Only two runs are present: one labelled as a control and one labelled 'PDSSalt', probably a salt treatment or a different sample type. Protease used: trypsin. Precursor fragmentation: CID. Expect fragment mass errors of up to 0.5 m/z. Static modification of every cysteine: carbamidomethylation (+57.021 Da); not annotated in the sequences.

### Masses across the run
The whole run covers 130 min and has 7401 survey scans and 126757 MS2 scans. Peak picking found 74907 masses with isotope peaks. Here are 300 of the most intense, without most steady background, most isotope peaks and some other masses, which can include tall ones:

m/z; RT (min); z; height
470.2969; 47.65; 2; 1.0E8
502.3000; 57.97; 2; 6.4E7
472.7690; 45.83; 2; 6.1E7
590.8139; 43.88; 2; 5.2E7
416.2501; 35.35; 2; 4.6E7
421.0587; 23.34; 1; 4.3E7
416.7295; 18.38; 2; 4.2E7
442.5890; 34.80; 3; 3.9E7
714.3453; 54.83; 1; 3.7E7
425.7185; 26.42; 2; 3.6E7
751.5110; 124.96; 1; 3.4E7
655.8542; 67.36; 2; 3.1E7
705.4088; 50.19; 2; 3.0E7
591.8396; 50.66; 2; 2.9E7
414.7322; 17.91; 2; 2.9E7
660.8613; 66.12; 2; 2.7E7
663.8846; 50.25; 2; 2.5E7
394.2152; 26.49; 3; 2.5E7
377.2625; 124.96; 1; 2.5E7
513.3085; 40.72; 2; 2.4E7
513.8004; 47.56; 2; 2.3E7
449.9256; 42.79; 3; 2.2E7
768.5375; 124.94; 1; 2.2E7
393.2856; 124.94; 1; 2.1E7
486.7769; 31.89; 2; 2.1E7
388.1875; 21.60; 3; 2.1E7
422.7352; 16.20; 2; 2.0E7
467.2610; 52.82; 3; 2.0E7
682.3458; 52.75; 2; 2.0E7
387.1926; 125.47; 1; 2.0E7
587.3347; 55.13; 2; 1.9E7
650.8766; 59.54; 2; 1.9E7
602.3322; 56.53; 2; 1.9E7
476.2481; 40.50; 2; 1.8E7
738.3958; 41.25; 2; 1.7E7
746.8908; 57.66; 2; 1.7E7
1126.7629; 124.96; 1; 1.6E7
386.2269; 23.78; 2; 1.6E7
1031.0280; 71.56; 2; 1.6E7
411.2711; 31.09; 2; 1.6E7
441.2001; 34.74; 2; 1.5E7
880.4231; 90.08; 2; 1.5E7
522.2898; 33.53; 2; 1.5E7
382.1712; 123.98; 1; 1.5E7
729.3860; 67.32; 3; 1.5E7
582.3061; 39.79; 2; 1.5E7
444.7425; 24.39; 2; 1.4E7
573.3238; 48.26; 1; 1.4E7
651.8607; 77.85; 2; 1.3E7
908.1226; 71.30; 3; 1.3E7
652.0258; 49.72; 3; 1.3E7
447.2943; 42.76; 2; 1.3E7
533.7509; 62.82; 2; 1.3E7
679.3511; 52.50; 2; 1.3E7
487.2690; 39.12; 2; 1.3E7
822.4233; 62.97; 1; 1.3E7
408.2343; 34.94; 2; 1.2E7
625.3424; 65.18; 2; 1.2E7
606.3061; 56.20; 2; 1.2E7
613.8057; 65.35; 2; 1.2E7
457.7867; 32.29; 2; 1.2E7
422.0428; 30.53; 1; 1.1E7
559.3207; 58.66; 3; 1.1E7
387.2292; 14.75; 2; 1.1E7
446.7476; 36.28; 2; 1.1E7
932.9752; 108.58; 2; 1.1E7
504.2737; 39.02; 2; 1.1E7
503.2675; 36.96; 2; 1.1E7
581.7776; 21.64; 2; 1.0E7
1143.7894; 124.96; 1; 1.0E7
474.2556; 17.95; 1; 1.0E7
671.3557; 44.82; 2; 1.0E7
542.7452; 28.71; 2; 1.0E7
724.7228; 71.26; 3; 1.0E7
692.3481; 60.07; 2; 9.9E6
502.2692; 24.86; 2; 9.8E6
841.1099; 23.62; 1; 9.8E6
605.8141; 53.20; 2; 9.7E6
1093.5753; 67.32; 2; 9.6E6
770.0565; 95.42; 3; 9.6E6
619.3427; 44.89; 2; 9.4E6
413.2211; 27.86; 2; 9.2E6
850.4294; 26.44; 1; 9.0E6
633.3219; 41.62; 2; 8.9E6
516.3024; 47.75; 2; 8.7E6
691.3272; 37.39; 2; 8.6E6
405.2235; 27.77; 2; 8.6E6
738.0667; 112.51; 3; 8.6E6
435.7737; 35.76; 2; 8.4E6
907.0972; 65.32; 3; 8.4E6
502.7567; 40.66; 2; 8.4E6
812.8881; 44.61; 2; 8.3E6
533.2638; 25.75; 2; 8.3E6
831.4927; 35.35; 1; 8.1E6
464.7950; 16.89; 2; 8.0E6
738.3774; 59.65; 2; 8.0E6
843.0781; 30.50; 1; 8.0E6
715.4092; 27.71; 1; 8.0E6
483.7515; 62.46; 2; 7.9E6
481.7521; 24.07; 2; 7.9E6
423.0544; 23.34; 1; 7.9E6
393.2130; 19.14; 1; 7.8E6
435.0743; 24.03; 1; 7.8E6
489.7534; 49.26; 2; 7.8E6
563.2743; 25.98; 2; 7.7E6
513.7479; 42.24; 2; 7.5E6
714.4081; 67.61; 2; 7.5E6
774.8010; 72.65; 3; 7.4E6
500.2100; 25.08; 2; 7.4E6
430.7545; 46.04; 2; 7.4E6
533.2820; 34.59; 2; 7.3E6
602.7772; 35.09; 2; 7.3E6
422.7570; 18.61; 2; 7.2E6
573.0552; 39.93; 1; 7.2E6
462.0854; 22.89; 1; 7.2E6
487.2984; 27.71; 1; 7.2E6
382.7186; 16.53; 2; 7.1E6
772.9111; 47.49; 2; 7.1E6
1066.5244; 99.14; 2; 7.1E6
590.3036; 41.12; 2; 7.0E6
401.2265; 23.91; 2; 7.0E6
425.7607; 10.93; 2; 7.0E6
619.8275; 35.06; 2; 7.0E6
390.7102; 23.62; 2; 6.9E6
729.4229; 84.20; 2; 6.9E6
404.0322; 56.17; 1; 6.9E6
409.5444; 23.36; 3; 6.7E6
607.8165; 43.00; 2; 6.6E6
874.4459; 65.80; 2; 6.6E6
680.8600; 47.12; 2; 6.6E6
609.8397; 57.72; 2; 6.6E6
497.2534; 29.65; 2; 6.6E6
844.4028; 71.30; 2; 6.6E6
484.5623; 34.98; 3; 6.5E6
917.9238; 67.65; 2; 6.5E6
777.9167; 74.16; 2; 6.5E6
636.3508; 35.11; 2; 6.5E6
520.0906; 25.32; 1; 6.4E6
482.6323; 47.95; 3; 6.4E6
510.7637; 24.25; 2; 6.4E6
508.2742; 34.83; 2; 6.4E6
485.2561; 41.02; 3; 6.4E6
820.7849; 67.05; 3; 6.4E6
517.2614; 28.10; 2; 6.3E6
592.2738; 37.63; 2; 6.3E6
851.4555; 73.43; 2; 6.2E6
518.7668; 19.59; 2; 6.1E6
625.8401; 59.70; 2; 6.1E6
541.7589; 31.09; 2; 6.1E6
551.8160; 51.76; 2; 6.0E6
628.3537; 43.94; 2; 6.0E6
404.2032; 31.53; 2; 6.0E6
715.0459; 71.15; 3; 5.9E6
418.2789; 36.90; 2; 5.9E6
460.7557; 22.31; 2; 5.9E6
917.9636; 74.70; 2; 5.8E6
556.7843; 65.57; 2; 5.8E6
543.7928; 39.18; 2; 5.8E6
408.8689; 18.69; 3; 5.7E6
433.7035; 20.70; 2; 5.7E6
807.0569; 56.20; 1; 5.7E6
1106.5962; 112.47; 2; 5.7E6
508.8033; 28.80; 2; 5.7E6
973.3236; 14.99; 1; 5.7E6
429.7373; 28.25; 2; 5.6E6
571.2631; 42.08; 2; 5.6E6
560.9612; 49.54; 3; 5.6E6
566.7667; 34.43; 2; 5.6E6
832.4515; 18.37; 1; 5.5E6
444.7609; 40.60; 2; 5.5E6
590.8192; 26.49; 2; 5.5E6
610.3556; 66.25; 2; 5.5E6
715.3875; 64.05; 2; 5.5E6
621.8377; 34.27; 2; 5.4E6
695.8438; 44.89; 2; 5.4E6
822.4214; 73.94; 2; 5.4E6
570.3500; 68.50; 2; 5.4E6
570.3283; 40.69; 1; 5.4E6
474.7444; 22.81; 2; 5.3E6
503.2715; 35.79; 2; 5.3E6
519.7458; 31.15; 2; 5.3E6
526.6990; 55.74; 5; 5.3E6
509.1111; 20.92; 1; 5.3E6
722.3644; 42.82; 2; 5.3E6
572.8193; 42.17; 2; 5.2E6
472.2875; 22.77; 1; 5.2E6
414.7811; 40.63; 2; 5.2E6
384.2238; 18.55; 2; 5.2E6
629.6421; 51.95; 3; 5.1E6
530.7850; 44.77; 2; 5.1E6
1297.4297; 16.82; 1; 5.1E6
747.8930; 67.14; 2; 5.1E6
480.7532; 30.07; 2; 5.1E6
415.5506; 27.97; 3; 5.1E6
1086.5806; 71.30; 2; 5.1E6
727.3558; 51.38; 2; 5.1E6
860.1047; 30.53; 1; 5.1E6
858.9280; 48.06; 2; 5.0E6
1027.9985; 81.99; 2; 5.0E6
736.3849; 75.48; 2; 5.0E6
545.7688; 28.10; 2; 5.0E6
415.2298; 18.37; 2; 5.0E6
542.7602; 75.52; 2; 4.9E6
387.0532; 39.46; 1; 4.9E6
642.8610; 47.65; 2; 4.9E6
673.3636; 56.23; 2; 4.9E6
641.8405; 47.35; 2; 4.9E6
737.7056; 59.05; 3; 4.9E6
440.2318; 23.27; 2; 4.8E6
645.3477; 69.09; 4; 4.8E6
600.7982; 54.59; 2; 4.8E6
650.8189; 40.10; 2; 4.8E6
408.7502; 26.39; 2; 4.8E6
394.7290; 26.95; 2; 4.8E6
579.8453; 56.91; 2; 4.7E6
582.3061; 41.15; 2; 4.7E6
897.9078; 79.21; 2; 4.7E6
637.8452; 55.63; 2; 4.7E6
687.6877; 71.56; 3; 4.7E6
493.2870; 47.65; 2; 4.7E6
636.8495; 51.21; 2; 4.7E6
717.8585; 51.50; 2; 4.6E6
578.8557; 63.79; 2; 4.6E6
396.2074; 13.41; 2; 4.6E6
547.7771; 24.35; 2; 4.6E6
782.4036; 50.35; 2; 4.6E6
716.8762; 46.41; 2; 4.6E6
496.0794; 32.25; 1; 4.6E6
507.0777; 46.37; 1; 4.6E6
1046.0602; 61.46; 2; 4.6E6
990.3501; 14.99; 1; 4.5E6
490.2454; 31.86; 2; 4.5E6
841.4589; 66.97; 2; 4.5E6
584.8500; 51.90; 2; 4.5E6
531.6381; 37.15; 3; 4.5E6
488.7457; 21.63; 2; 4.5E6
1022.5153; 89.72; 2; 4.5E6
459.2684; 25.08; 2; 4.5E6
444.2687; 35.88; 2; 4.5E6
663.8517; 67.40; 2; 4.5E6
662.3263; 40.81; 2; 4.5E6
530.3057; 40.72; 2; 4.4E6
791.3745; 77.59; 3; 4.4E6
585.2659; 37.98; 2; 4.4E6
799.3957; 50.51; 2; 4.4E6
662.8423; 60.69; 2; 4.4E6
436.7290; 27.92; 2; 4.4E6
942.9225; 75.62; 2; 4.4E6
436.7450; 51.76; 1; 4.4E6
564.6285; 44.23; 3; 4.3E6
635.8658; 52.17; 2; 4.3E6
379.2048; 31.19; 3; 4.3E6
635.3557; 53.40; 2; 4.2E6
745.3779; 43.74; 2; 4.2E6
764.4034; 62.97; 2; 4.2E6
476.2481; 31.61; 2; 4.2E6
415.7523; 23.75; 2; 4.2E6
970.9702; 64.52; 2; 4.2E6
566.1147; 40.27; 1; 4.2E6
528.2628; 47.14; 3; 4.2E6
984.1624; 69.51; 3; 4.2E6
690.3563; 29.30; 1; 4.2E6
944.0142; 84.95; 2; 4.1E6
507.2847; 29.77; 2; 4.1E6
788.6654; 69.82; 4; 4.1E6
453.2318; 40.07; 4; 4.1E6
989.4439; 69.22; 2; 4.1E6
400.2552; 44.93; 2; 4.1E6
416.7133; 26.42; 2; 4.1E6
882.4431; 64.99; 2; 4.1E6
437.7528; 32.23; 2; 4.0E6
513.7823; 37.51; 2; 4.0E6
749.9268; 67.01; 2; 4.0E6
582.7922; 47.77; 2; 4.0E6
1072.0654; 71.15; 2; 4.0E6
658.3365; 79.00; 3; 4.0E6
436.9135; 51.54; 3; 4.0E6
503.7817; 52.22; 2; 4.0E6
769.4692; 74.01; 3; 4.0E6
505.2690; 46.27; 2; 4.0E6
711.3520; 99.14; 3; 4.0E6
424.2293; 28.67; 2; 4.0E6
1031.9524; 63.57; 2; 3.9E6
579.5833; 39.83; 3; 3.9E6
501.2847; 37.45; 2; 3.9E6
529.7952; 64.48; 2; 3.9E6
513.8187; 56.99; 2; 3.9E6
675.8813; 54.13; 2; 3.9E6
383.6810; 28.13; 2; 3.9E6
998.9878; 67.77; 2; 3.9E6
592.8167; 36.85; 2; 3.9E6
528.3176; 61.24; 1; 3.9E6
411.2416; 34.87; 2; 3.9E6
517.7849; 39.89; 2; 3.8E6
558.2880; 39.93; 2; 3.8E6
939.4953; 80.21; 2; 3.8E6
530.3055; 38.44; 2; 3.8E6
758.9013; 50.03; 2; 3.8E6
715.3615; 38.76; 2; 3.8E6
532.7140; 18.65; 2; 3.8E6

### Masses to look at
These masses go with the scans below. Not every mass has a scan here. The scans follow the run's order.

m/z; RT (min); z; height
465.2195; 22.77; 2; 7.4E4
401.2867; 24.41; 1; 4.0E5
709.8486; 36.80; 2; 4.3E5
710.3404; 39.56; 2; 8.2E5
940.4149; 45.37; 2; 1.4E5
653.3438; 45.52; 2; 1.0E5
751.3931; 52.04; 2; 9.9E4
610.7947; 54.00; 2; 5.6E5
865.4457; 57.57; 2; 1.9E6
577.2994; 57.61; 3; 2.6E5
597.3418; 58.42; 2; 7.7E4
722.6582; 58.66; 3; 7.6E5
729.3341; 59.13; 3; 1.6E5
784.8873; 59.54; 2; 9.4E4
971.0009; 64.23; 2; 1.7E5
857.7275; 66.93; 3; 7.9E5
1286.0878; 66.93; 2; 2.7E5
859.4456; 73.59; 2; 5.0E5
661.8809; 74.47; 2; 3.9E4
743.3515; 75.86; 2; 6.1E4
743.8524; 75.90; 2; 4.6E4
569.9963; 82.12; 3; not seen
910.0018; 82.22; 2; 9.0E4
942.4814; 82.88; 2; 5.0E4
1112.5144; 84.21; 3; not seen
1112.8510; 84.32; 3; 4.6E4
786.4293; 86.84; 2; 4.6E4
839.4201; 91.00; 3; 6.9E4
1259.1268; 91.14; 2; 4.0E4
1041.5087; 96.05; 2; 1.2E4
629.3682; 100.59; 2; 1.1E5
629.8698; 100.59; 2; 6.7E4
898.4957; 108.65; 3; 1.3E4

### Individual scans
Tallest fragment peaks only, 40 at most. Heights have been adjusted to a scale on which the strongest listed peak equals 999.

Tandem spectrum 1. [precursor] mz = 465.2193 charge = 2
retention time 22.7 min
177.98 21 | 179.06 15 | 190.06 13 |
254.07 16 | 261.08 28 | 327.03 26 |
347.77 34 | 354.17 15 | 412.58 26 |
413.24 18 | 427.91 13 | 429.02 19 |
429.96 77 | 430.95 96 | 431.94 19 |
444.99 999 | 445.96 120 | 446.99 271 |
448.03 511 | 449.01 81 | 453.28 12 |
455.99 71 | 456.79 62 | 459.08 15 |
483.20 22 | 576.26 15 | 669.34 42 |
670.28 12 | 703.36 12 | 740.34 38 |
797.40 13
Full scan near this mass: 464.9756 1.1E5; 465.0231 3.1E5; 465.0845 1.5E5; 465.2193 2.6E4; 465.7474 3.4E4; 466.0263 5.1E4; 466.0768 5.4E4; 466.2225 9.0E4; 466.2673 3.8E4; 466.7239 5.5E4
Explained peaks:
* 669.34 = b8
* 740.34 = b9
* 261.08 = y3
* 483.20 = b6
* 354.17 = b5
* 190.06 = y2
* 797.40 = b10
* 670.28 = b8 iso1
Candidate: GPAGAESVAGN (0.99)

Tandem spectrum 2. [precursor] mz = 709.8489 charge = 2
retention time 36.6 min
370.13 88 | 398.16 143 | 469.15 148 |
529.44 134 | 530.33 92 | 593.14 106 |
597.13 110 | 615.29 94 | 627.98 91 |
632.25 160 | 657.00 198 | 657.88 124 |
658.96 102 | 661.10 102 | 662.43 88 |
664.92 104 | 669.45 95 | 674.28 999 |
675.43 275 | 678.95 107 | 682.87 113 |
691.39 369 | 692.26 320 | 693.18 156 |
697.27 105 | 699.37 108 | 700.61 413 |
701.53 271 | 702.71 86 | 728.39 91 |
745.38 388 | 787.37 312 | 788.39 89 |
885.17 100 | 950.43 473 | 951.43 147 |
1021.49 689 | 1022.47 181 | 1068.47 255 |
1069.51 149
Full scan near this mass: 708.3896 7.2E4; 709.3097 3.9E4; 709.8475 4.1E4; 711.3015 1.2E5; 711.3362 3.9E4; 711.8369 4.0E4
Explained peaks:
* 674.28 = y7
* 1021.49 = y10
* 950.43 = y9
* 700.61 = parent-H2O^2+
* 745.38 = b7
* 787.37 = y8
* 675.43 = y7 iso1
* 1022.47 = y10 iso1
* 632.25 = b6
* 469.15 = b5
* 951.43 = y9 iso1
* 398.16 = b4
* 615.29 = b6-NH3
* 728.39 = b7-NH3
* 788.39 = y8 iso1
* 370.13 = a4
Candidate: SPNVAYIPSGDNGK (0.90)

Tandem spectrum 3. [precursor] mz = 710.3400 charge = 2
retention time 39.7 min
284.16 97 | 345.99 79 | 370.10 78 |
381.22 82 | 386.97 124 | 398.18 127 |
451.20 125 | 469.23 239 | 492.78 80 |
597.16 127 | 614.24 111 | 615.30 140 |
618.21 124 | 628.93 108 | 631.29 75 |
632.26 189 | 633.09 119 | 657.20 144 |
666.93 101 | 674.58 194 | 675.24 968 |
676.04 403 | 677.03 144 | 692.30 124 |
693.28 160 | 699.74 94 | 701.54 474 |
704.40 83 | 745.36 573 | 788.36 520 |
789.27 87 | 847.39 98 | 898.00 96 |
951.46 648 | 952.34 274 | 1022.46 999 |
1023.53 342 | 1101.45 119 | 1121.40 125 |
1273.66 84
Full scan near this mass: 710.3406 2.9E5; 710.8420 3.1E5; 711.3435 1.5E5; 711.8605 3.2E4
Relative to scan 2, this peptide measures about 0.98 Da heavier. Shared peaks include that scan's b4, b5, b6 and b7.
Explained peaks:
* 1022.46 = y10
* 675.24 = y7
* 951.46 = y9
* 745.36 = b7
* 788.36 = y8
* 701.54 = parent-H2O^2+
* 676.04 = y7 iso1
* 1023.53 = y10 iso1
* 952.34 = y9 iso1
* 469.23 = b5
* 632.26 = b6
* 657.20 = y7-H2O
* 615.30 = b6-NH3
* 398.18 = b4
* 1121.40 = y11
* 451.20 = b5-H2O
* 618.21 = y12^2+
* 1101.45 = b11
* 614.24 = b6-H2O
* 666.93 = y13^2+
* 789.27 = y8 iso1
* 1273.66 = b13
* 381.22 = b4-NH3
* 370.10 = a4
Candidate: SPNVAYIPSGDN[+0.9840]GK (0.95)

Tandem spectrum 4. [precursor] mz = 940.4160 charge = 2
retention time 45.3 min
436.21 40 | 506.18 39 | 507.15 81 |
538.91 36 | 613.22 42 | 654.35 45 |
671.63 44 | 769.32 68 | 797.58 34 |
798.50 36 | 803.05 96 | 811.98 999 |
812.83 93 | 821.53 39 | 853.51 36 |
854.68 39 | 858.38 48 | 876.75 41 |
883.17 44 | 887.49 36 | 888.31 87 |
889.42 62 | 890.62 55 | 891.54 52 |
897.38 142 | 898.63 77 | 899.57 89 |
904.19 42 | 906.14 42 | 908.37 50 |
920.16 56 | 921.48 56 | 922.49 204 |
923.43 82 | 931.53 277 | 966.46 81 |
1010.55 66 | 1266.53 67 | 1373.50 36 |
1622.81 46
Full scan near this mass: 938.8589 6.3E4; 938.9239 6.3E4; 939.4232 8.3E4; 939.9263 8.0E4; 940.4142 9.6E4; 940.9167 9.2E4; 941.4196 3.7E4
Explained peaks:
* 811.98 = y14^2+
* 931.53 = parent-H2O^2+
* 897.38 = y7
* 803.05 = y14-H2O^2+
* 966.46 = b9-NH3
* 507.15 = y4
* 769.32 = y6
* 1266.53 = y10
* 1010.55 = y8
* 1622.81 = y14
* 654.35 = y5
* 436.21 = y3
* 1373.50 = b12
Candidate: QEPGSDQQIQDFACTR (0.99)

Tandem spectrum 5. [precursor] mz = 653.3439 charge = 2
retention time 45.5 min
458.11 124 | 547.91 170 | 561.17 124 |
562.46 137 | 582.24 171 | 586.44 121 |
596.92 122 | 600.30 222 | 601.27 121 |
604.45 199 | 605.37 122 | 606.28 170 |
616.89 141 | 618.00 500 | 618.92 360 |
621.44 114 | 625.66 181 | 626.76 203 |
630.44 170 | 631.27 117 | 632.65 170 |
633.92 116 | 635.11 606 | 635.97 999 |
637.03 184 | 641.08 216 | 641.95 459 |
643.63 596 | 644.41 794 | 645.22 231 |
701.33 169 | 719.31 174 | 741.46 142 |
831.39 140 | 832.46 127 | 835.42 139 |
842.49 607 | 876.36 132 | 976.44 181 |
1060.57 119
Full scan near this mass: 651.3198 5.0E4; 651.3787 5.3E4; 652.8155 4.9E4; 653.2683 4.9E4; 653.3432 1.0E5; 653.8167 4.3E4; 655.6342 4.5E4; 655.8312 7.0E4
Explained peaks:
* 644.41 = parent-H2O^2+
* 976.44 = y8
* 701.33 = y6
* 831.39 = b7-NH3
* 458.11 = y4
* 596.92 = y10^2+
* 1060.57 = b9
Candidate: LSEFQQDVIAR (0.98)

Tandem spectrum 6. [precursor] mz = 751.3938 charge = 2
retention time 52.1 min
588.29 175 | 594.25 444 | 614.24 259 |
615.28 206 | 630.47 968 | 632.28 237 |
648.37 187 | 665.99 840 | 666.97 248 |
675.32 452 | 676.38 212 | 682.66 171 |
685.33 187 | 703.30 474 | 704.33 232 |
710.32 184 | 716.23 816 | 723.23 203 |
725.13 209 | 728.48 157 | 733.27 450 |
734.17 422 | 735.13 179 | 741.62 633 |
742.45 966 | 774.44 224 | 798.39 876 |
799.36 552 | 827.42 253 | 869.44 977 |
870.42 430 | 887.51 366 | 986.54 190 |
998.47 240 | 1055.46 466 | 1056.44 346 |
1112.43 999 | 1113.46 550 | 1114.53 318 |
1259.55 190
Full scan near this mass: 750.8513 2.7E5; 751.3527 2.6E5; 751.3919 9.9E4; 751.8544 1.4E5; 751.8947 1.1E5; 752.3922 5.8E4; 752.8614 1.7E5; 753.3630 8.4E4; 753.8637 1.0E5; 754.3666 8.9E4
Explained peaks:
* 742.45 = parent-H2O^2+
* 675.32 = y6
* 887.51 = y8
* 827.42 = b9
* 774.44 = y7
* 676.38 = y6 iso1
* 723.23 = y14^2+
* 986.54 = y9
* 710.32 = b8-H2O
* 588.29 = y5
* 728.48 = b8
Candidate: GLGCGAVLVSGNELR (0.99)

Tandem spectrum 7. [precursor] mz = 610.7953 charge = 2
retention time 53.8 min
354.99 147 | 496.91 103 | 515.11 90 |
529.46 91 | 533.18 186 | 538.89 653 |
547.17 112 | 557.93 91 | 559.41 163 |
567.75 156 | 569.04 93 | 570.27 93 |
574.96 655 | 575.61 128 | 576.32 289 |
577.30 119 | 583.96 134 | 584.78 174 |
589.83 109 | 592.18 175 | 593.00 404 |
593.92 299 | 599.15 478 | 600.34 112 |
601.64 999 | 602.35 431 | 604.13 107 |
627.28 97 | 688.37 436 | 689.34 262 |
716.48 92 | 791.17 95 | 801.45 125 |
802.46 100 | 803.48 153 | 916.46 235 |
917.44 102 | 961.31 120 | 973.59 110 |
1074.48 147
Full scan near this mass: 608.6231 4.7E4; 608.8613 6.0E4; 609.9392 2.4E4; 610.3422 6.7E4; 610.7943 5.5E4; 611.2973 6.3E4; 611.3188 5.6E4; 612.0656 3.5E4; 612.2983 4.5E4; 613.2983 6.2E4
Explained peaks:
* 601.64 = parent-H2O^2+
* 538.89 = y9^2+
* 688.37 = y6
* 916.46 = y8
* 533.18 = b5
* 559.41 = y5
* 1074.48 = b10
* 801.45 = y7
* 961.31 = b9
* 917.44 = y8 iso1
* 515.11 = b5-H2O
Candidate: GSCDIEDALLK (0.99)

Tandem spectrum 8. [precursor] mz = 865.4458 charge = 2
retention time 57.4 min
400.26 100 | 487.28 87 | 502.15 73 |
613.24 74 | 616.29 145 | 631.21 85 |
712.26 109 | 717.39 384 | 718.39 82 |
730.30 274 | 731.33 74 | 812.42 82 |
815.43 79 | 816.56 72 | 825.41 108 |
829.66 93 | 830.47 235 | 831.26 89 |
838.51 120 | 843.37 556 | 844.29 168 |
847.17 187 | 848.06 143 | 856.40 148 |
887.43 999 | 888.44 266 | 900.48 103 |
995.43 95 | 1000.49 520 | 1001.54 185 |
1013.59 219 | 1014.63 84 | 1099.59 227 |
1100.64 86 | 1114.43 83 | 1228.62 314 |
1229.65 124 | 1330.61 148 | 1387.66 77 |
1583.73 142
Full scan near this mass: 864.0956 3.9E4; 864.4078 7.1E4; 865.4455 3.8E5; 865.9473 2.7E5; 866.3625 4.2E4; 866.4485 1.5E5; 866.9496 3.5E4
Explained peaks:
* 887.43 = y9
* 843.37 = b8
* 1000.49 = y10
* 717.39 = y7
* 1228.62 = y12
* 730.30 = b7
* 888.44 = y9 iso1
* 830.47 = y8
* 1099.59 = y11
* 1013.59 = b10
* 1001.54 = y10 iso1
* 844.29 = b8 iso1
* 1330.61 = b13
* 856.40 = parent-H2O^2+
* 616.29 = y6
* 1583.73 = b16
* 1229.65 = y12 iso1
* 712.26 = b7-H2O
* 825.41 = b8-H2O
* 900.48 = b9
* 400.26 = y4
* 995.43 = b10-H2O
* 487.28 = y5
* 1100.64 = y11 iso1
* 631.21 = b6
* 1014.63 = b10 iso1
* 1114.43 = b11
* 718.39 = y7 iso1
* 812.42 = y8-H2O
* 1387.66 = b14
* 613.24 = b6-H2O
* 731.33 = b7 iso1
* 502.15 = b5
Candidate: TGEDVEVIGLTESGPVK (0.99)

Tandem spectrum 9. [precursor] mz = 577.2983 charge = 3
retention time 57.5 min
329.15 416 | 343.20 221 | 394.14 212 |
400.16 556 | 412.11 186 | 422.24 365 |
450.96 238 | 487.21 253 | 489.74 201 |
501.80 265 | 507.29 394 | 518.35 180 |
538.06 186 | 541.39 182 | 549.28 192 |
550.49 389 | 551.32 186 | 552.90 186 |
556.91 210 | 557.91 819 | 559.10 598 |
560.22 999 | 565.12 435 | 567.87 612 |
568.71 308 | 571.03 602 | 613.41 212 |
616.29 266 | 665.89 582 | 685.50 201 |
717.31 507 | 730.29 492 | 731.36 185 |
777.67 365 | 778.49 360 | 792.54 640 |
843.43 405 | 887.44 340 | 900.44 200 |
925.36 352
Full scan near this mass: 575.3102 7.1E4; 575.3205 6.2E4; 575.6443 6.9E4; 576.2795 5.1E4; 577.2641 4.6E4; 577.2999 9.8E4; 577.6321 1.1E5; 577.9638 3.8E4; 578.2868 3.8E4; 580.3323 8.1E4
The same neutral mass as scan 8, in a different charge state and at about the same time. The peaks in common include that scan's b7, b8, b9, y4, y5, y6, y7 and y9.
Explained peaks:
* 557.91 = b11^2+
* 792.54 = b16^2+
* 665.89 = b13^2+
* 400.16 = y4
* 717.31 = y7
* 730.29 = b7
* 843.43 = b8
* 507.29 = b10^2+
* 550.49 = y11^2+
* 422.24 = b8^2+
* 887.44 = y9
* 616.29 = y6
* 487.21 = y5
* 450.96 = b9^2+
* 343.20 = y3
* 613.41 = b12-H2O^2+
* 685.50 = b14-H2O^2+
* 900.44 = b9
* 731.36 = b7 iso1
* 541.39 = y11-H2O^2+
Candidate: TGEDVEVIGLTESGPVK (0.99)

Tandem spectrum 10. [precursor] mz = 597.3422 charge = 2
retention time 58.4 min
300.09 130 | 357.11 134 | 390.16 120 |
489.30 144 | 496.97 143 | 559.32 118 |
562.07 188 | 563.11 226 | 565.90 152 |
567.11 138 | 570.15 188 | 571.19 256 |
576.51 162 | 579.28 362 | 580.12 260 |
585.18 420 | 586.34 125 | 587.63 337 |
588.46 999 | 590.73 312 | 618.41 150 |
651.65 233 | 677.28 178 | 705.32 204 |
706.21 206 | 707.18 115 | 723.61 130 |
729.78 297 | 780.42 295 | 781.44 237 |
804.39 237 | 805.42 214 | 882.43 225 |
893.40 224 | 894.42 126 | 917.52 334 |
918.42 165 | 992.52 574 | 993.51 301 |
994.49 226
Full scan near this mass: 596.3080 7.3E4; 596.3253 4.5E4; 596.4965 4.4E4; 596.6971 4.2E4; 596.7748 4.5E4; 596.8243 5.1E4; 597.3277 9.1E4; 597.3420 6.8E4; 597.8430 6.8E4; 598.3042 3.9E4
Explained peaks:
* 588.46 = parent-H2O^2+
* 917.52 = y9
* 804.39 = y8
* 705.32 = y7
* 918.42 = y9 iso1
* 618.41 = y6
* 489.30 = b4
* 390.16 = b3
Candidate: LYIVSALADTK (0.70)

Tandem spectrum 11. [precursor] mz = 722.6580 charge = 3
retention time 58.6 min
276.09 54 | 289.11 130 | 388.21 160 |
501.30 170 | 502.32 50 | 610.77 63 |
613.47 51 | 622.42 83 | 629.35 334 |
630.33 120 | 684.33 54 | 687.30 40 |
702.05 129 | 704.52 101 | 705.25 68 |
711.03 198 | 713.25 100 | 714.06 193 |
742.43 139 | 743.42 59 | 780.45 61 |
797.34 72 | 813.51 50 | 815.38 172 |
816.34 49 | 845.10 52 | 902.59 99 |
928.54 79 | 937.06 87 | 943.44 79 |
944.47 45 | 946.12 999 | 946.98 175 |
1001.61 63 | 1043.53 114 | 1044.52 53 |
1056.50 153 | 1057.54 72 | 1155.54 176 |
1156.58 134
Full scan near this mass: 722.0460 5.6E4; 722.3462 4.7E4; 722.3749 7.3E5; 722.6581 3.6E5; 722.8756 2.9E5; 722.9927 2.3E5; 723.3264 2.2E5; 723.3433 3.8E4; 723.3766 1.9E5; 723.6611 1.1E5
Explained peaks:
* 946.12 = y16^2+ or b16^2+
* 815.38 = b7-H2O
* 902.59 = y15^2+
* 937.06 = b16-H2O^2+ or y16-H2O^2+
* 928.54 = b8-H2O
* 610.77 = y10^2+
* 780.45 = y13^2+
* 845.10 = y14^2+
Candidate: FQSDELLLHDDDEFEGTR (0.65)

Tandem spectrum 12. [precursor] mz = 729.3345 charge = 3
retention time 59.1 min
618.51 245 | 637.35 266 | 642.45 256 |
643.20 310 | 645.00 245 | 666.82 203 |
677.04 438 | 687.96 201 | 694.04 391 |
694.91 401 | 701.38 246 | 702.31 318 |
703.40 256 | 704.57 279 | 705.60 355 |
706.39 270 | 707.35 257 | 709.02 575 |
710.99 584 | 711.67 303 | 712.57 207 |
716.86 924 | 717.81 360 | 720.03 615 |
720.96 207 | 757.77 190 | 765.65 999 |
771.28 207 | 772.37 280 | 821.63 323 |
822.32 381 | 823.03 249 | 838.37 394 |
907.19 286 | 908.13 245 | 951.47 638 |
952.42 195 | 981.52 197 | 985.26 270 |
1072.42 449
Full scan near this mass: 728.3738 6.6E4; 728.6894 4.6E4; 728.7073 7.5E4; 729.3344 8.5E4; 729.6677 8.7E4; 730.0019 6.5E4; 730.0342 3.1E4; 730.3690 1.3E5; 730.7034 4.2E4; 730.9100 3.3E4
Explained peaks:
* 951.47 = b8
* 1072.42 = y9
* 838.37 = b7
* 985.26 = y8
* 642.45 = y5
* 618.51 = y10^2+
* 771.28 = y6
* 981.52 = y16^2+
* 952.42 = b8 iso1
Candidate: HSEIEELLYSDVENDEHK (0.85)

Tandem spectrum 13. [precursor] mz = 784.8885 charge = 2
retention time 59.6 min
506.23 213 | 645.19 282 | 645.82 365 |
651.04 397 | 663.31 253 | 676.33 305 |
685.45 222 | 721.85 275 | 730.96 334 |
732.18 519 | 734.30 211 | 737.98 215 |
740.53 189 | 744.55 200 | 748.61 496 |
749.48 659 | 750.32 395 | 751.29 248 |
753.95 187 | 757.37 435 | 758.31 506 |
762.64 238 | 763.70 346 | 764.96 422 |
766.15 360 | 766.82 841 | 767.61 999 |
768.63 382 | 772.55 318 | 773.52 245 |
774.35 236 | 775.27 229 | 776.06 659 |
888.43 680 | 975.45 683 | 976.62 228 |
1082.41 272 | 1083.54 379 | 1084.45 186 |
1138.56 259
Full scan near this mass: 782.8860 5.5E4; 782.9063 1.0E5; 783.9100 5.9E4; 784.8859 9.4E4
Explained peaks:
* 975.45 = y9
* 888.43 = y8
* 776.06 = parent-H2O^2+
* 676.33 = y6
* 1138.56 = y10
* 663.31 = b8-H2O
* 976.62 = y9 iso1
* 685.45 = y13^2+
* 506.23 = y4
Candidate: GAASGSYSPDGIALFR (0.90)

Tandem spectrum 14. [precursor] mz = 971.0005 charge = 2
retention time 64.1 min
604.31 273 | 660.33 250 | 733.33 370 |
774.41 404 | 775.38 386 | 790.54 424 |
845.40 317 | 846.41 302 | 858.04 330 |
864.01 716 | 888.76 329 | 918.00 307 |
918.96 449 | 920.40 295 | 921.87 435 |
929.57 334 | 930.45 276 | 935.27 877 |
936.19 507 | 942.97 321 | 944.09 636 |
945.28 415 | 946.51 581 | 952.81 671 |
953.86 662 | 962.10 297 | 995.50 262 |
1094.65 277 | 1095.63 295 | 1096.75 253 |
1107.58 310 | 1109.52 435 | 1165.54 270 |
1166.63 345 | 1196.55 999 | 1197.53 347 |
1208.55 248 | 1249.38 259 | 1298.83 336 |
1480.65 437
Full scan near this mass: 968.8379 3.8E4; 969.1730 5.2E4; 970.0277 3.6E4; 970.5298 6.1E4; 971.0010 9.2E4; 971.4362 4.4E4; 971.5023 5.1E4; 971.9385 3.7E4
Explained peaks:
* 1196.55 = y10
* 864.01 = y15^2+
* 946.51 = y8
* 1480.65 = y13
* 1109.52 = y9
* 790.54 = y14^2+
* 733.33 = y6
* 1197.53 = y10 iso1
* 962.10 = parent-H2O^2+
* 920.40 = y16^2+
* 604.31 = y5
* 995.50 = b9
* 1208.55 = b11
Candidate: TLFVGNLSYNVETEQVK (0.99)

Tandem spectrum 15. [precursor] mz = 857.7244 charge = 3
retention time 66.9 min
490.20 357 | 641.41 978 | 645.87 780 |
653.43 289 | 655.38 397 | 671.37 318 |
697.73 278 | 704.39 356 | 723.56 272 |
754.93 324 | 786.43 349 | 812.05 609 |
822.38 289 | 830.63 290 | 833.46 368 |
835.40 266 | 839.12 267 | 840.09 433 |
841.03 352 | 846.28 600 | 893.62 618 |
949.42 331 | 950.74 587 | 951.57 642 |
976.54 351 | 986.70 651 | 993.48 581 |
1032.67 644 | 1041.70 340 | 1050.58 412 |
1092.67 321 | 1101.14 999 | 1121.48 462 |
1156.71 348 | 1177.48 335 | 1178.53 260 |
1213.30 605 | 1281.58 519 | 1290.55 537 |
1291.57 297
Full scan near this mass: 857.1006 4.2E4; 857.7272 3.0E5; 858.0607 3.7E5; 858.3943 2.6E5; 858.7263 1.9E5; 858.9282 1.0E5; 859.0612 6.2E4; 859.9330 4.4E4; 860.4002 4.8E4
Explained peaks:
* 1101.14 = y18^2+
* 641.41 = y10^2+
* 645.87 = b12^2+
* 986.70 = y16^2+
* 1032.67 = b18-H2O^2+
* 893.62 = y14^2+
* 812.05 = y13^2+
* 1213.30 = b21^2+
* 950.74 = y15^2+
* 993.48 = y8
* 1290.55 = b12
* 1281.58 = y10
* 1121.48 = y9
* 1050.58 = y17^2+
* 833.46 = y7
* 490.20 = y4
* 704.39 = y6
* 786.43 = b8
* 1156.71 = b20^2+
* 1041.70 = b18^2+
* 1177.48 = b11
* 949.42 = b9
* 754.93 = y12^2+
* 671.37 = b7
* 1291.57 = b12 iso1
* 653.43 = b7-H2O
* 697.73 = y11^2+
* 1178.53 = b11 iso1
Candidate: SGLLTQADYNNLCQCETLDDIK (0.99)

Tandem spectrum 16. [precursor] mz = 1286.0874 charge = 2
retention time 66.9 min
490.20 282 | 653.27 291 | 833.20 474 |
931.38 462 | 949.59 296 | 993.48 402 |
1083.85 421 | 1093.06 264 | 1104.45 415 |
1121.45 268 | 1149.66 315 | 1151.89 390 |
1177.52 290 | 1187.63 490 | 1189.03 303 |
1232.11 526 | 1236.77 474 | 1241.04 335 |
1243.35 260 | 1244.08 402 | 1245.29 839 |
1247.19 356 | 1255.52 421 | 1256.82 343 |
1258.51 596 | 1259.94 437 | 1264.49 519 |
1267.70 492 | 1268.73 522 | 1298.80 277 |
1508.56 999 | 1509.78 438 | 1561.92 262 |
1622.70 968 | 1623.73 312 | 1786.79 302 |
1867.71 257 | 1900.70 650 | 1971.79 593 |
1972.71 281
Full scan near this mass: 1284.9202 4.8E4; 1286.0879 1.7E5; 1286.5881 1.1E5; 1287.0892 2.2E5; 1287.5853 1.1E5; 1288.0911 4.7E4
Same neutral mass as scan 15, in a different charge state and at about the same time. Shared peaks include that scan's b9, b11, y4, y7, y8 and y9.
Explained peaks:
* 1508.56 = y12
* 1622.70 = y13
* 1900.70 = y15
* 1971.79 = y16
* 1264.49 = y10-NH3
* 833.20 = y7
* 931.38 = b9-H2O
* 1104.45 = y9-NH3
* 993.48 = y8
* 1623.73 = y13 iso1
* 949.59 = b9
* 653.27 = b7-H2O
* 1177.52 = b11
* 490.20 = y4
* 1972.71 = y16 iso1
* 1121.45 = y9
* 1867.71 = b16
Candidate: SGLLTQADYNNLCQCETLDDIK (0.90)

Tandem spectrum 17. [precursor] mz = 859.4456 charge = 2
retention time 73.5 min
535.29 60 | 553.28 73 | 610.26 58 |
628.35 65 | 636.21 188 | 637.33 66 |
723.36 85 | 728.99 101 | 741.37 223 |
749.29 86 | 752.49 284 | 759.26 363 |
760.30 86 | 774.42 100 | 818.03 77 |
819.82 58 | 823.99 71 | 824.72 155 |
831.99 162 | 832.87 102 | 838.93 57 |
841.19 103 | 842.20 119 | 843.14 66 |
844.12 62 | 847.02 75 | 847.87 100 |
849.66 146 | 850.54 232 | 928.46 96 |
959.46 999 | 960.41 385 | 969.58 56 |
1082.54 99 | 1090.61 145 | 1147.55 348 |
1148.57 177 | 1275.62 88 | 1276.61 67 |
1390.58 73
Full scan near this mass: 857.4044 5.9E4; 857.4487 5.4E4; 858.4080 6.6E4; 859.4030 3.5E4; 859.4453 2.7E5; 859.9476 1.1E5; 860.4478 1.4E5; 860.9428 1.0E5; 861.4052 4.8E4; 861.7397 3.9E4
Explained peaks:
* 959.46 = y8
* 960.41 = y8 iso1
* 759.26 = b8
* 1147.55 = y10
* 752.49 = y14^2+
* 850.54 = parent-H2O^2+
* 741.37 = b8-H2O
* 636.21 = y5
* 1148.57 = y10 iso1
* 1090.61 = y9
* 1082.54 = b11
* 1275.62 = y12
* 760.30 = b8 iso1
* 749.29 = y6
* 1390.58 = y13
* 553.28 = b6-H2O
* 1276.61 = y12 iso1
* 637.33 = y5 iso1
* 628.35 = b7
* 535.29 = y4
* 610.26 = b7-H2O
* 969.58 = b10
Candidate: TILDGAGMPLLTMQEK (0.99)

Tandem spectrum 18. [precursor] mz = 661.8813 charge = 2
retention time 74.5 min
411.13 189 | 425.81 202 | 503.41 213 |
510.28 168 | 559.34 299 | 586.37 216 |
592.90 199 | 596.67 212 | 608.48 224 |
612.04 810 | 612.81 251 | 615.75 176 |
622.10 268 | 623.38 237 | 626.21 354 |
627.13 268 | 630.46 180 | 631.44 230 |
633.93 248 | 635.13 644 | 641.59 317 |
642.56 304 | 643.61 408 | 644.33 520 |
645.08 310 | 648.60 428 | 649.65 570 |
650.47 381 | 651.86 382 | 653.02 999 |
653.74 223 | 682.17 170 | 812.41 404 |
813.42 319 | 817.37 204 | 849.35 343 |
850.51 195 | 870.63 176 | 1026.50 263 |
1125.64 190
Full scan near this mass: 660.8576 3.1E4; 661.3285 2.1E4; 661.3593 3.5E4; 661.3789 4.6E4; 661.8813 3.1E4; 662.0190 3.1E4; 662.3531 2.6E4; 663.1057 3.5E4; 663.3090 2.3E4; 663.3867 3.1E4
Explained peaks: none
Candidate: none found

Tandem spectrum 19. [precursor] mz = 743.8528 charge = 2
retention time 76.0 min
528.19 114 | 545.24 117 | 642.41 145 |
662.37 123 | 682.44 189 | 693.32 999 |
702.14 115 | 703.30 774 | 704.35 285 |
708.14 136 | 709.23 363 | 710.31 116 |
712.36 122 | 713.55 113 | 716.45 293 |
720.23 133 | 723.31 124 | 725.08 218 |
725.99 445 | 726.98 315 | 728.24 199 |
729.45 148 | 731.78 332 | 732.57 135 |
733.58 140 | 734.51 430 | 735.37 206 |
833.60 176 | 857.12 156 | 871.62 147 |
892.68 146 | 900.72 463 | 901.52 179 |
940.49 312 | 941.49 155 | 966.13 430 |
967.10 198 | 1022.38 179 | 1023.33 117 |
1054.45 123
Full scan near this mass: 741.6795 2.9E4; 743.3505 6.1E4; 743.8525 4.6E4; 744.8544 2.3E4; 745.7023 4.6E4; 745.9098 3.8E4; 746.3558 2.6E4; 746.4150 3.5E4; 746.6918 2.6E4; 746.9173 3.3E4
Explained peaks:
* 734.51 = parent-H2O^2+
* 940.49 = y7
* 941.49 = y7 iso1
* 642.41 = y10^2+
* 528.19 = b5-H2O
Candidate: DSETLCMFLLEK selected as M+1 (0.45)

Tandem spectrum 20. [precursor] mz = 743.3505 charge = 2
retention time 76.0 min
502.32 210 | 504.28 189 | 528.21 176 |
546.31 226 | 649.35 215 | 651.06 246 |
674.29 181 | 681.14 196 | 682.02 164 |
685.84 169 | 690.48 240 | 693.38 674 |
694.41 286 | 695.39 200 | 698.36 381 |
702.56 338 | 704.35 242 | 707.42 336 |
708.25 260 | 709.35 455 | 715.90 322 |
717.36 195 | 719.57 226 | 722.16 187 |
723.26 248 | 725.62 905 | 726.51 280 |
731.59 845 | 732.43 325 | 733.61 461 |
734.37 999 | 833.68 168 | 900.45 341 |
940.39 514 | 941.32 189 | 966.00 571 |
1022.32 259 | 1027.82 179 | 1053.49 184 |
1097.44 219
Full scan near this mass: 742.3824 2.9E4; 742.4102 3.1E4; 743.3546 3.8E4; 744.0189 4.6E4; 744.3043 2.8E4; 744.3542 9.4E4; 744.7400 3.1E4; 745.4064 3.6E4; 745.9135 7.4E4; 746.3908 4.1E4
Explained peaks:
* 734.37 = parent-H2O^2+
* 940.39 = y7
* 546.31 = b5
* 1097.44 = b9
* 649.35 = y5
* 502.32 = y4
* 941.32 = y7 iso1
* 1053.49 = y8
* 528.21 = b5-H2O
* 685.84 = y11^2+
Candidate: DSETLCMFLLEK (0.99)

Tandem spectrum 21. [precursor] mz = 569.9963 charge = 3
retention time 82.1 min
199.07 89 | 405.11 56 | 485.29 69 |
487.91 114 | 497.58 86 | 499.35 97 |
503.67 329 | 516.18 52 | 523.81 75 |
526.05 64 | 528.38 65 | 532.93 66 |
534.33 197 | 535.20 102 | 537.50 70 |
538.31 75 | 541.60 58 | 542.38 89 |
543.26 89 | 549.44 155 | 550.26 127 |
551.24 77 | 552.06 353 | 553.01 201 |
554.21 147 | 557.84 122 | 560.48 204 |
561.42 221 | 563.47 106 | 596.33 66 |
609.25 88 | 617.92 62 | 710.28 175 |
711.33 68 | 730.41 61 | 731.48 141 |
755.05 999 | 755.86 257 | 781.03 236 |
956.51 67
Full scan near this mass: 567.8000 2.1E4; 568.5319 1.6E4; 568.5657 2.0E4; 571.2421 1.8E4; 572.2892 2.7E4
Explained peaks:
* 755.05 = y14^2+
* 781.03 = b15^2+
* 710.28 = y6
* 731.48 = b14^2+
* 499.35 = b10^2+
* 199.07 = b2
* 609.25 = y5
* 711.33 = y6 iso1
* 956.51 = y8
* 405.11 = y7^2+
Candidate: VVPSIAIAFVTYEAVK selected as M+1 (0.90)

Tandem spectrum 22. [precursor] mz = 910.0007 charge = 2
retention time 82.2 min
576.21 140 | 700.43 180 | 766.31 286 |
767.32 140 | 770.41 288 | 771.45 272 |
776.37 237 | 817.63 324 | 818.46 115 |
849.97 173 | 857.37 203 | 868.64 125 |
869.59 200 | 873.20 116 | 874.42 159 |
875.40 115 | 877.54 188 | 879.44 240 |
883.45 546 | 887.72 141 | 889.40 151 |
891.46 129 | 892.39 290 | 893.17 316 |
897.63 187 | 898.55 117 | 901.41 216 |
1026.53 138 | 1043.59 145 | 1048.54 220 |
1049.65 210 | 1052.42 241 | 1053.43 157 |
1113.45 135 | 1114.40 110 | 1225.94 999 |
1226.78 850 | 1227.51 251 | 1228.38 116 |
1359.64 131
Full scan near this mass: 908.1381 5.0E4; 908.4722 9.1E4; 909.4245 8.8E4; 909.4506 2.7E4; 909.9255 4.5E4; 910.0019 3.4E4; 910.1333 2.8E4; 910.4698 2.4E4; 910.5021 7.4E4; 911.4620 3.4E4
Explained peaks:
* 776.37 = y7
* 1043.59 = b9
* 576.21 = y5
* 1026.53 = b9-NH3
Candidate: LLLVDFDQVSLSSLNR (0.60)

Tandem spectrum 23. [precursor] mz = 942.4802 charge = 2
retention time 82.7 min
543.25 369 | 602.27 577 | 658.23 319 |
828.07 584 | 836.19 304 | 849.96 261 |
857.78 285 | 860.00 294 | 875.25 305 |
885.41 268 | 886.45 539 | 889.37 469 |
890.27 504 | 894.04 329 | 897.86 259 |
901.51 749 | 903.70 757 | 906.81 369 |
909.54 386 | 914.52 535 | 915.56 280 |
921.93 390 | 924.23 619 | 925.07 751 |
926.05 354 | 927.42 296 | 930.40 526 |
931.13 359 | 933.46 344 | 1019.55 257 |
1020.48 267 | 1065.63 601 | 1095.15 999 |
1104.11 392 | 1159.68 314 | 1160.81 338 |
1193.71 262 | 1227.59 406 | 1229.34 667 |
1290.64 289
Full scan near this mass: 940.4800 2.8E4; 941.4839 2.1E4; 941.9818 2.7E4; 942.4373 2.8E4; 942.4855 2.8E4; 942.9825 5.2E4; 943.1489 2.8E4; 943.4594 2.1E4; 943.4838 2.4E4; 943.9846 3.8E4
Explained peaks:
* 886.45 = y8
* 543.25 = y5 or b5-H2O
* 1159.68 = y11
Candidate: FIADNYSSVDEVIAALR selected as M+1 (0.50)

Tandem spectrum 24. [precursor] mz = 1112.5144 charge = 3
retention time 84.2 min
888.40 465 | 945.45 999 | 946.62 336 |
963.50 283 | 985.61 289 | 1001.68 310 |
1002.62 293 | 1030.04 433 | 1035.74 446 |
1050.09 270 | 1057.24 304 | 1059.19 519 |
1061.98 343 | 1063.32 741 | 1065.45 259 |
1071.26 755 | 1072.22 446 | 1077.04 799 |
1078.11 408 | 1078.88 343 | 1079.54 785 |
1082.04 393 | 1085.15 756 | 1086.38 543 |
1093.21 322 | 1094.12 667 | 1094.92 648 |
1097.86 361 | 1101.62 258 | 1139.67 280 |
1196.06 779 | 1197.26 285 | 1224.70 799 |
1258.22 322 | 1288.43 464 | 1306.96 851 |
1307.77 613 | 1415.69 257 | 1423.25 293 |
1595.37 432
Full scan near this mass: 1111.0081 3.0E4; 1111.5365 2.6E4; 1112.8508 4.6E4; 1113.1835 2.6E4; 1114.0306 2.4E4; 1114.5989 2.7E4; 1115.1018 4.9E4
Explained peaks:
* 945.45 = y8
* 1224.70 = b22^2+
* 1196.06 = b21^2+
* 888.40 = y7
* 1288.43 = y11
* 1595.37 = b28^2+
* 1082.04 = b19^2+
* 946.62 = y8 iso1
* 1001.68 = y18^2+
* 1423.25 = b25^2+
* 1139.67 = b20^2+
* 1065.45 = a9
Candidate: VGEEERDDYQLIDGVTDIDDLGPWNCALK (0.90)

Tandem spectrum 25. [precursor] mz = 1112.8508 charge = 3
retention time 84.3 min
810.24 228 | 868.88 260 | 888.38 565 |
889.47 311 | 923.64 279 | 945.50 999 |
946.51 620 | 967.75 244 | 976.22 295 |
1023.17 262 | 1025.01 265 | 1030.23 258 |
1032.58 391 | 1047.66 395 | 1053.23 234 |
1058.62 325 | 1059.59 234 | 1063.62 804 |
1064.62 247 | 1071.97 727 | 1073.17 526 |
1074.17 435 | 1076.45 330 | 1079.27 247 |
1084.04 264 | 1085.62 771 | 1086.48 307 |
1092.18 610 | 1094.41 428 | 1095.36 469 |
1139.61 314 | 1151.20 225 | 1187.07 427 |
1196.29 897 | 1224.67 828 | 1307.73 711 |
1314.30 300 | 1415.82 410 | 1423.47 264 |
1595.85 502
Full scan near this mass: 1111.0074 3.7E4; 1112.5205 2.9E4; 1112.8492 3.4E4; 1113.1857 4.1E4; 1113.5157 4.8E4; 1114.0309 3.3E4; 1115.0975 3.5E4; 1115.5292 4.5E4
Explained peaks:
* 945.50 = y8
* 1196.29 = b21^2+
* 1224.67 = b22^2+
* 946.51 = y8 iso1
* 888.38 = y7
* 1058.62 = y9
* 1139.61 = b20^2+
* 889.47 = y7 iso1
* 1423.47 = b25^2+
* 967.75 = b17^2+
* 1059.59 = y9 iso1
* 810.24 = b14^2+
Candidate: VGEEERDDYQLIDGVTDIDDLGPWNCALK selected as M+1 (0.60)

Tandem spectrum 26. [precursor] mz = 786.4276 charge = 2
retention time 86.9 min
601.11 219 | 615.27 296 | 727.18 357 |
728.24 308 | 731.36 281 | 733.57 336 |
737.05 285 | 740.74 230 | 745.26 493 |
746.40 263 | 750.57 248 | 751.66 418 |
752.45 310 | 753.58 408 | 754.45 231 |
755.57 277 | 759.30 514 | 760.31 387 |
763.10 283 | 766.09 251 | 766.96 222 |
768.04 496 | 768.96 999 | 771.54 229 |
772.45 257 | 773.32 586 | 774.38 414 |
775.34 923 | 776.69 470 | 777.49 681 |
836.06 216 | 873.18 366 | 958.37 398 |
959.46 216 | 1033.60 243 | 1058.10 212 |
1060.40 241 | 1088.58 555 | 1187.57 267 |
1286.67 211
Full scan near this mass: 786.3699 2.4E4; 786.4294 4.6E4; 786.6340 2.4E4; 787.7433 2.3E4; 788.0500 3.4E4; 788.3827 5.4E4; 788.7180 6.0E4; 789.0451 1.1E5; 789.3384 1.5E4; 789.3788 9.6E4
Explained peaks:
* 777.49 = parent-H2O^2+
* 1088.58 = y9
* 731.36 = y6
* 1187.57 = y10
* 1286.67 = y11
Candidate: EGVVVEDIIQELTK (0.90)

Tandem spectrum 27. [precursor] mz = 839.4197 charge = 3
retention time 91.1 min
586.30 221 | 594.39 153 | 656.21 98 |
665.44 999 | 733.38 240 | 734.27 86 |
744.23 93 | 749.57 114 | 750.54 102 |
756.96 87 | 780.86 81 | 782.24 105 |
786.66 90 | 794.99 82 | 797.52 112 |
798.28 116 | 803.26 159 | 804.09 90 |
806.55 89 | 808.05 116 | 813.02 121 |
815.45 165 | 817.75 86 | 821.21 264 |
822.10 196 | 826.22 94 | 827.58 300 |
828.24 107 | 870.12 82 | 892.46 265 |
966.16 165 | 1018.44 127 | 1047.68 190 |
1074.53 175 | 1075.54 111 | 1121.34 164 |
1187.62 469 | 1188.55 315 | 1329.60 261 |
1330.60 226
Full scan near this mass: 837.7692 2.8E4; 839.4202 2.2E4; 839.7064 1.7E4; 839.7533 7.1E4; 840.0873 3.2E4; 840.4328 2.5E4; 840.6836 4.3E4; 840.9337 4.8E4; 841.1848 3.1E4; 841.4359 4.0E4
Explained peaks:
* 665.44 = y11^2+
* 1187.62 = b11
* 1188.55 = b11 iso1
* 892.46 = b17^2+
* 1329.60 = y11
* 733.38 = y5
* 1330.60 = y11 iso1
* 586.30 = y4
* 1047.68 = b19^2+
* 1074.53 = b10
* 815.45 = b7
* 966.16 = b18^2+
* 1121.34 = y20^2+ or b20^2+
* 594.39 = b11^2+
* 1018.44 = y8
* 808.05 = y14^2+
* 797.52 = b7-H2O
* 1075.54 = b10 iso1
* 734.27 = y5 iso1
Candidate: QFIQQGLSDGLPDVDAVFYFTR (0.90)

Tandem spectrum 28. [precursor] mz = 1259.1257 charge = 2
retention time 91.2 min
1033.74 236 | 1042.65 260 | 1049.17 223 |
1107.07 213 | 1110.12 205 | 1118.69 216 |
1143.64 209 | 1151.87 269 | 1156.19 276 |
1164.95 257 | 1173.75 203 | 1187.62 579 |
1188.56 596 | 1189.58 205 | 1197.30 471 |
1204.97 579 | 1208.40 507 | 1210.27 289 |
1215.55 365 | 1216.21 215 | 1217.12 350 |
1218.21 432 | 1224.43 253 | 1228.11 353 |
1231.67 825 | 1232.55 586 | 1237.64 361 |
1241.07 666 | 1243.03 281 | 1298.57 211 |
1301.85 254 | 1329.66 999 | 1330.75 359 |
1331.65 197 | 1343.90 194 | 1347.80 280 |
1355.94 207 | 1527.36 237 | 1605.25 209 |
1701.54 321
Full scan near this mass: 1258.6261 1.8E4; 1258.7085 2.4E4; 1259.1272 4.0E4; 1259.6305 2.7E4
Explained peaks:
* 1329.66 = y11
* 1187.62 = b11
* 1330.75 = y11 iso1
* 1701.54 = y15
Candidate: QFIQQGLSDGLPDVDAVFYFTR selected as M+1 (0.45)

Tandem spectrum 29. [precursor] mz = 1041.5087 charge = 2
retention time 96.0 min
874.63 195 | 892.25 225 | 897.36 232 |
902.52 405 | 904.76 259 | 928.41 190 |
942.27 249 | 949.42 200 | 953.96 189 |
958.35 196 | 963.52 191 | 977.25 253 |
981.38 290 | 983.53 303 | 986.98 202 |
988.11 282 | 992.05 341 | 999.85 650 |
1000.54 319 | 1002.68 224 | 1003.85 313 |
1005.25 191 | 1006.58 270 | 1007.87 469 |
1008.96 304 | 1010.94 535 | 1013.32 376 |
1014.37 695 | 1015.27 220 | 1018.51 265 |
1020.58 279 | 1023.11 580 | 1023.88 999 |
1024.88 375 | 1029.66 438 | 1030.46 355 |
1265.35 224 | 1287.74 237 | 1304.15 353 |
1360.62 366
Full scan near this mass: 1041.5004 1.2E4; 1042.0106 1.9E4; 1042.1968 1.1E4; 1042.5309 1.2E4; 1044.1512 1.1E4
Explained peaks:
* 902.52 = y18^2+
* 1360.62 = y13
Candidate: DYTGADVNANNFLAALLGDK (0.60)

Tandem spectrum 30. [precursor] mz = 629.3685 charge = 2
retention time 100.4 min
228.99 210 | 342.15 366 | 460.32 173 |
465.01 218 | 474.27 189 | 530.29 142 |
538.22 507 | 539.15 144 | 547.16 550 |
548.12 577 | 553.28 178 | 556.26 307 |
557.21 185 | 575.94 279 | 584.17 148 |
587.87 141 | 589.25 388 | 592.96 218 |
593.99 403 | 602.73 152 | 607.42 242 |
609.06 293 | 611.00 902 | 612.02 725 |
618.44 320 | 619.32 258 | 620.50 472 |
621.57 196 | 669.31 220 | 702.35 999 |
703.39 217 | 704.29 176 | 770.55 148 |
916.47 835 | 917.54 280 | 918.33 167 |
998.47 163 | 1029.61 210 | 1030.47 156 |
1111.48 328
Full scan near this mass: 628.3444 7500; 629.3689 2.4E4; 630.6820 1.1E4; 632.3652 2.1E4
Explained peaks:
* 702.35 = y6
* 916.47 = y8
* 538.22 = b5-H2O
* 620.50 = parent-H2O^2+
* 589.25 = y5
* 342.15 = b3
* 1111.48 = b10
* 556.26 = b5
* 917.54 = y8 iso1
* 669.31 = b6
* 703.39 = y6 iso1
* 1029.61 = y9
* 228.99 = b2
* 460.32 = y4
* 998.47 = b9
* 1030.47 = y9 iso1
* 539.15 = b5-H2O iso1
Candidate: DLITILEEAIK (0.99)

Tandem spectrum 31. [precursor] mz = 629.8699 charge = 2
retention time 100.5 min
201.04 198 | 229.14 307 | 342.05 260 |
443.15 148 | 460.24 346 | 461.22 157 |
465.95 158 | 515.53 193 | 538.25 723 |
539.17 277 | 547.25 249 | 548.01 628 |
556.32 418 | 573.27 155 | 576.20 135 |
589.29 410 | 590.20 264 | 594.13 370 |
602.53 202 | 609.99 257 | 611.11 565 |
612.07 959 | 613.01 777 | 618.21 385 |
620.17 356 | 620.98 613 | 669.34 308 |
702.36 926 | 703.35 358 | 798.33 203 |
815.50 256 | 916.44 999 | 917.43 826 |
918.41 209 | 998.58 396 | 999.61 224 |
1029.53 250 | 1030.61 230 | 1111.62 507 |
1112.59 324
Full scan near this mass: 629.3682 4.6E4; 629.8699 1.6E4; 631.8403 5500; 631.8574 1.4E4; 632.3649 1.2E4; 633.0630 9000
Explained peaks:
* 916.44 = y8
* 702.36 = y6
* 1111.62 = b10
* 556.32 = b5
* 589.29 = y5
* 998.58 = b9
* 703.35 = y6 iso1
* 620.17 = parent-H2O^2+
* 460.24 = y4
* 1112.59 = b10 iso1
* 669.34 = b6
* 229.14 = b2
* 342.05 = b3
* 815.50 = y7
* 1029.53 = y9
* 999.61 = b9 iso1
* 798.33 = b7
* 201.04 = a2
* 515.53 = y9^2+
* 443.15 = b4
Candidate: DLITILEEAIK selected as M+1 (0.99)

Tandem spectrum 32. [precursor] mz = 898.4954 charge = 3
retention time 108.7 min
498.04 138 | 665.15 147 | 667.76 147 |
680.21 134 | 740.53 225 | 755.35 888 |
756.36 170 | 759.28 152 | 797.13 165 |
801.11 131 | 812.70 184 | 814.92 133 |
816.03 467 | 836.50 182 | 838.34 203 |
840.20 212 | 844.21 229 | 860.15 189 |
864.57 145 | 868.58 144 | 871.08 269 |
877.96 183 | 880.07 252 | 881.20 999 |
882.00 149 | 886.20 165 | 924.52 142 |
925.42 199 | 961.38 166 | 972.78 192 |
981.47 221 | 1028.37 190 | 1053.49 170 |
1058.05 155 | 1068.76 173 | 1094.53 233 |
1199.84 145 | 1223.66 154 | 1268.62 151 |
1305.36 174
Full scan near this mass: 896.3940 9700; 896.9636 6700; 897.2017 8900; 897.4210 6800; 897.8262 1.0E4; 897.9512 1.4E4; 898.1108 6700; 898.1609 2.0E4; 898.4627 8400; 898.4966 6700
Explained peaks: none
Candidate: unassigned

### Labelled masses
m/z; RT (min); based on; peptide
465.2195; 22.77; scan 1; GPAGAESVAGN
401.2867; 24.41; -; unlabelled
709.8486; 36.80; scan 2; SPNVAYIPSGDNGK
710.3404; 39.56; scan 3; SPNVAYIPSGDN[+0.9840]GK
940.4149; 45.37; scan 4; QEPGSDQQIQDFACTR
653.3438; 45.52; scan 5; LSEFQQDVIAR
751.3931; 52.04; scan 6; GLGCGAVLVSGNELR
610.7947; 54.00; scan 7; GSCDIEDALLK
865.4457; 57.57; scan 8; TGEDVEVIGLTESGPVK
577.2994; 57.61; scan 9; TGEDVEVIGLTESGPVK
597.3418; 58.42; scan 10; LYIVSALADTK (uncertain)
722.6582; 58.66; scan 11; FQSDELLLHDDDEFEGTR (uncertain)
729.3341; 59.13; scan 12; HSEIEELLYSDVENDEHK
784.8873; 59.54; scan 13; GAASGSYSPDGIALFR
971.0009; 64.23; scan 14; TLFVGNLSYNVETEQVK
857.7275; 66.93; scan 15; SGLLTQADYNNLCQCETLDDIK
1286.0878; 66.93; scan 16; SGLLTQADYNNLCQCETLDDIK
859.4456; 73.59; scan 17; TILDGAGMPLLTMQEK
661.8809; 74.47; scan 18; unlabelled
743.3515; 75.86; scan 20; DSETLCMFLLEK
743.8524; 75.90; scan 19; DSETLCMFLLEK selected as M+1 (only a guess)
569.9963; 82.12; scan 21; VVPSIAIAFVTYEAVK selected as M+1
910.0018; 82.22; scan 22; LLLVDFDQVSLSSLNR (uncertain)
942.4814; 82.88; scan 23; FIADNYSSVDEVIAALR selected as M+1 (only a guess)
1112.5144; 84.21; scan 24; VGEEERDDYQLIDGVTDIDDLGPWNCALK
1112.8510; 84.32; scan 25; VGEEERDDYQLIDGVTDIDDLGPWNCALK selected as M+1 (uncertain)
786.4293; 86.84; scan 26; EGVVVEDIIQELTK
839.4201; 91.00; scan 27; QFIQQGLSDGLPDVDAVFYFTR
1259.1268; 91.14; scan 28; QFIQQGLSDGLPDVDAVFYFTR selected as M+1 (only a guess)
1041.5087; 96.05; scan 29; DYTGADVNANNFLAALLGDK (uncertain)
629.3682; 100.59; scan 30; DLITILEEAIK
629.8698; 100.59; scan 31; DLITILEEAIK selected as M+1
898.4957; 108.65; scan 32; unlabelled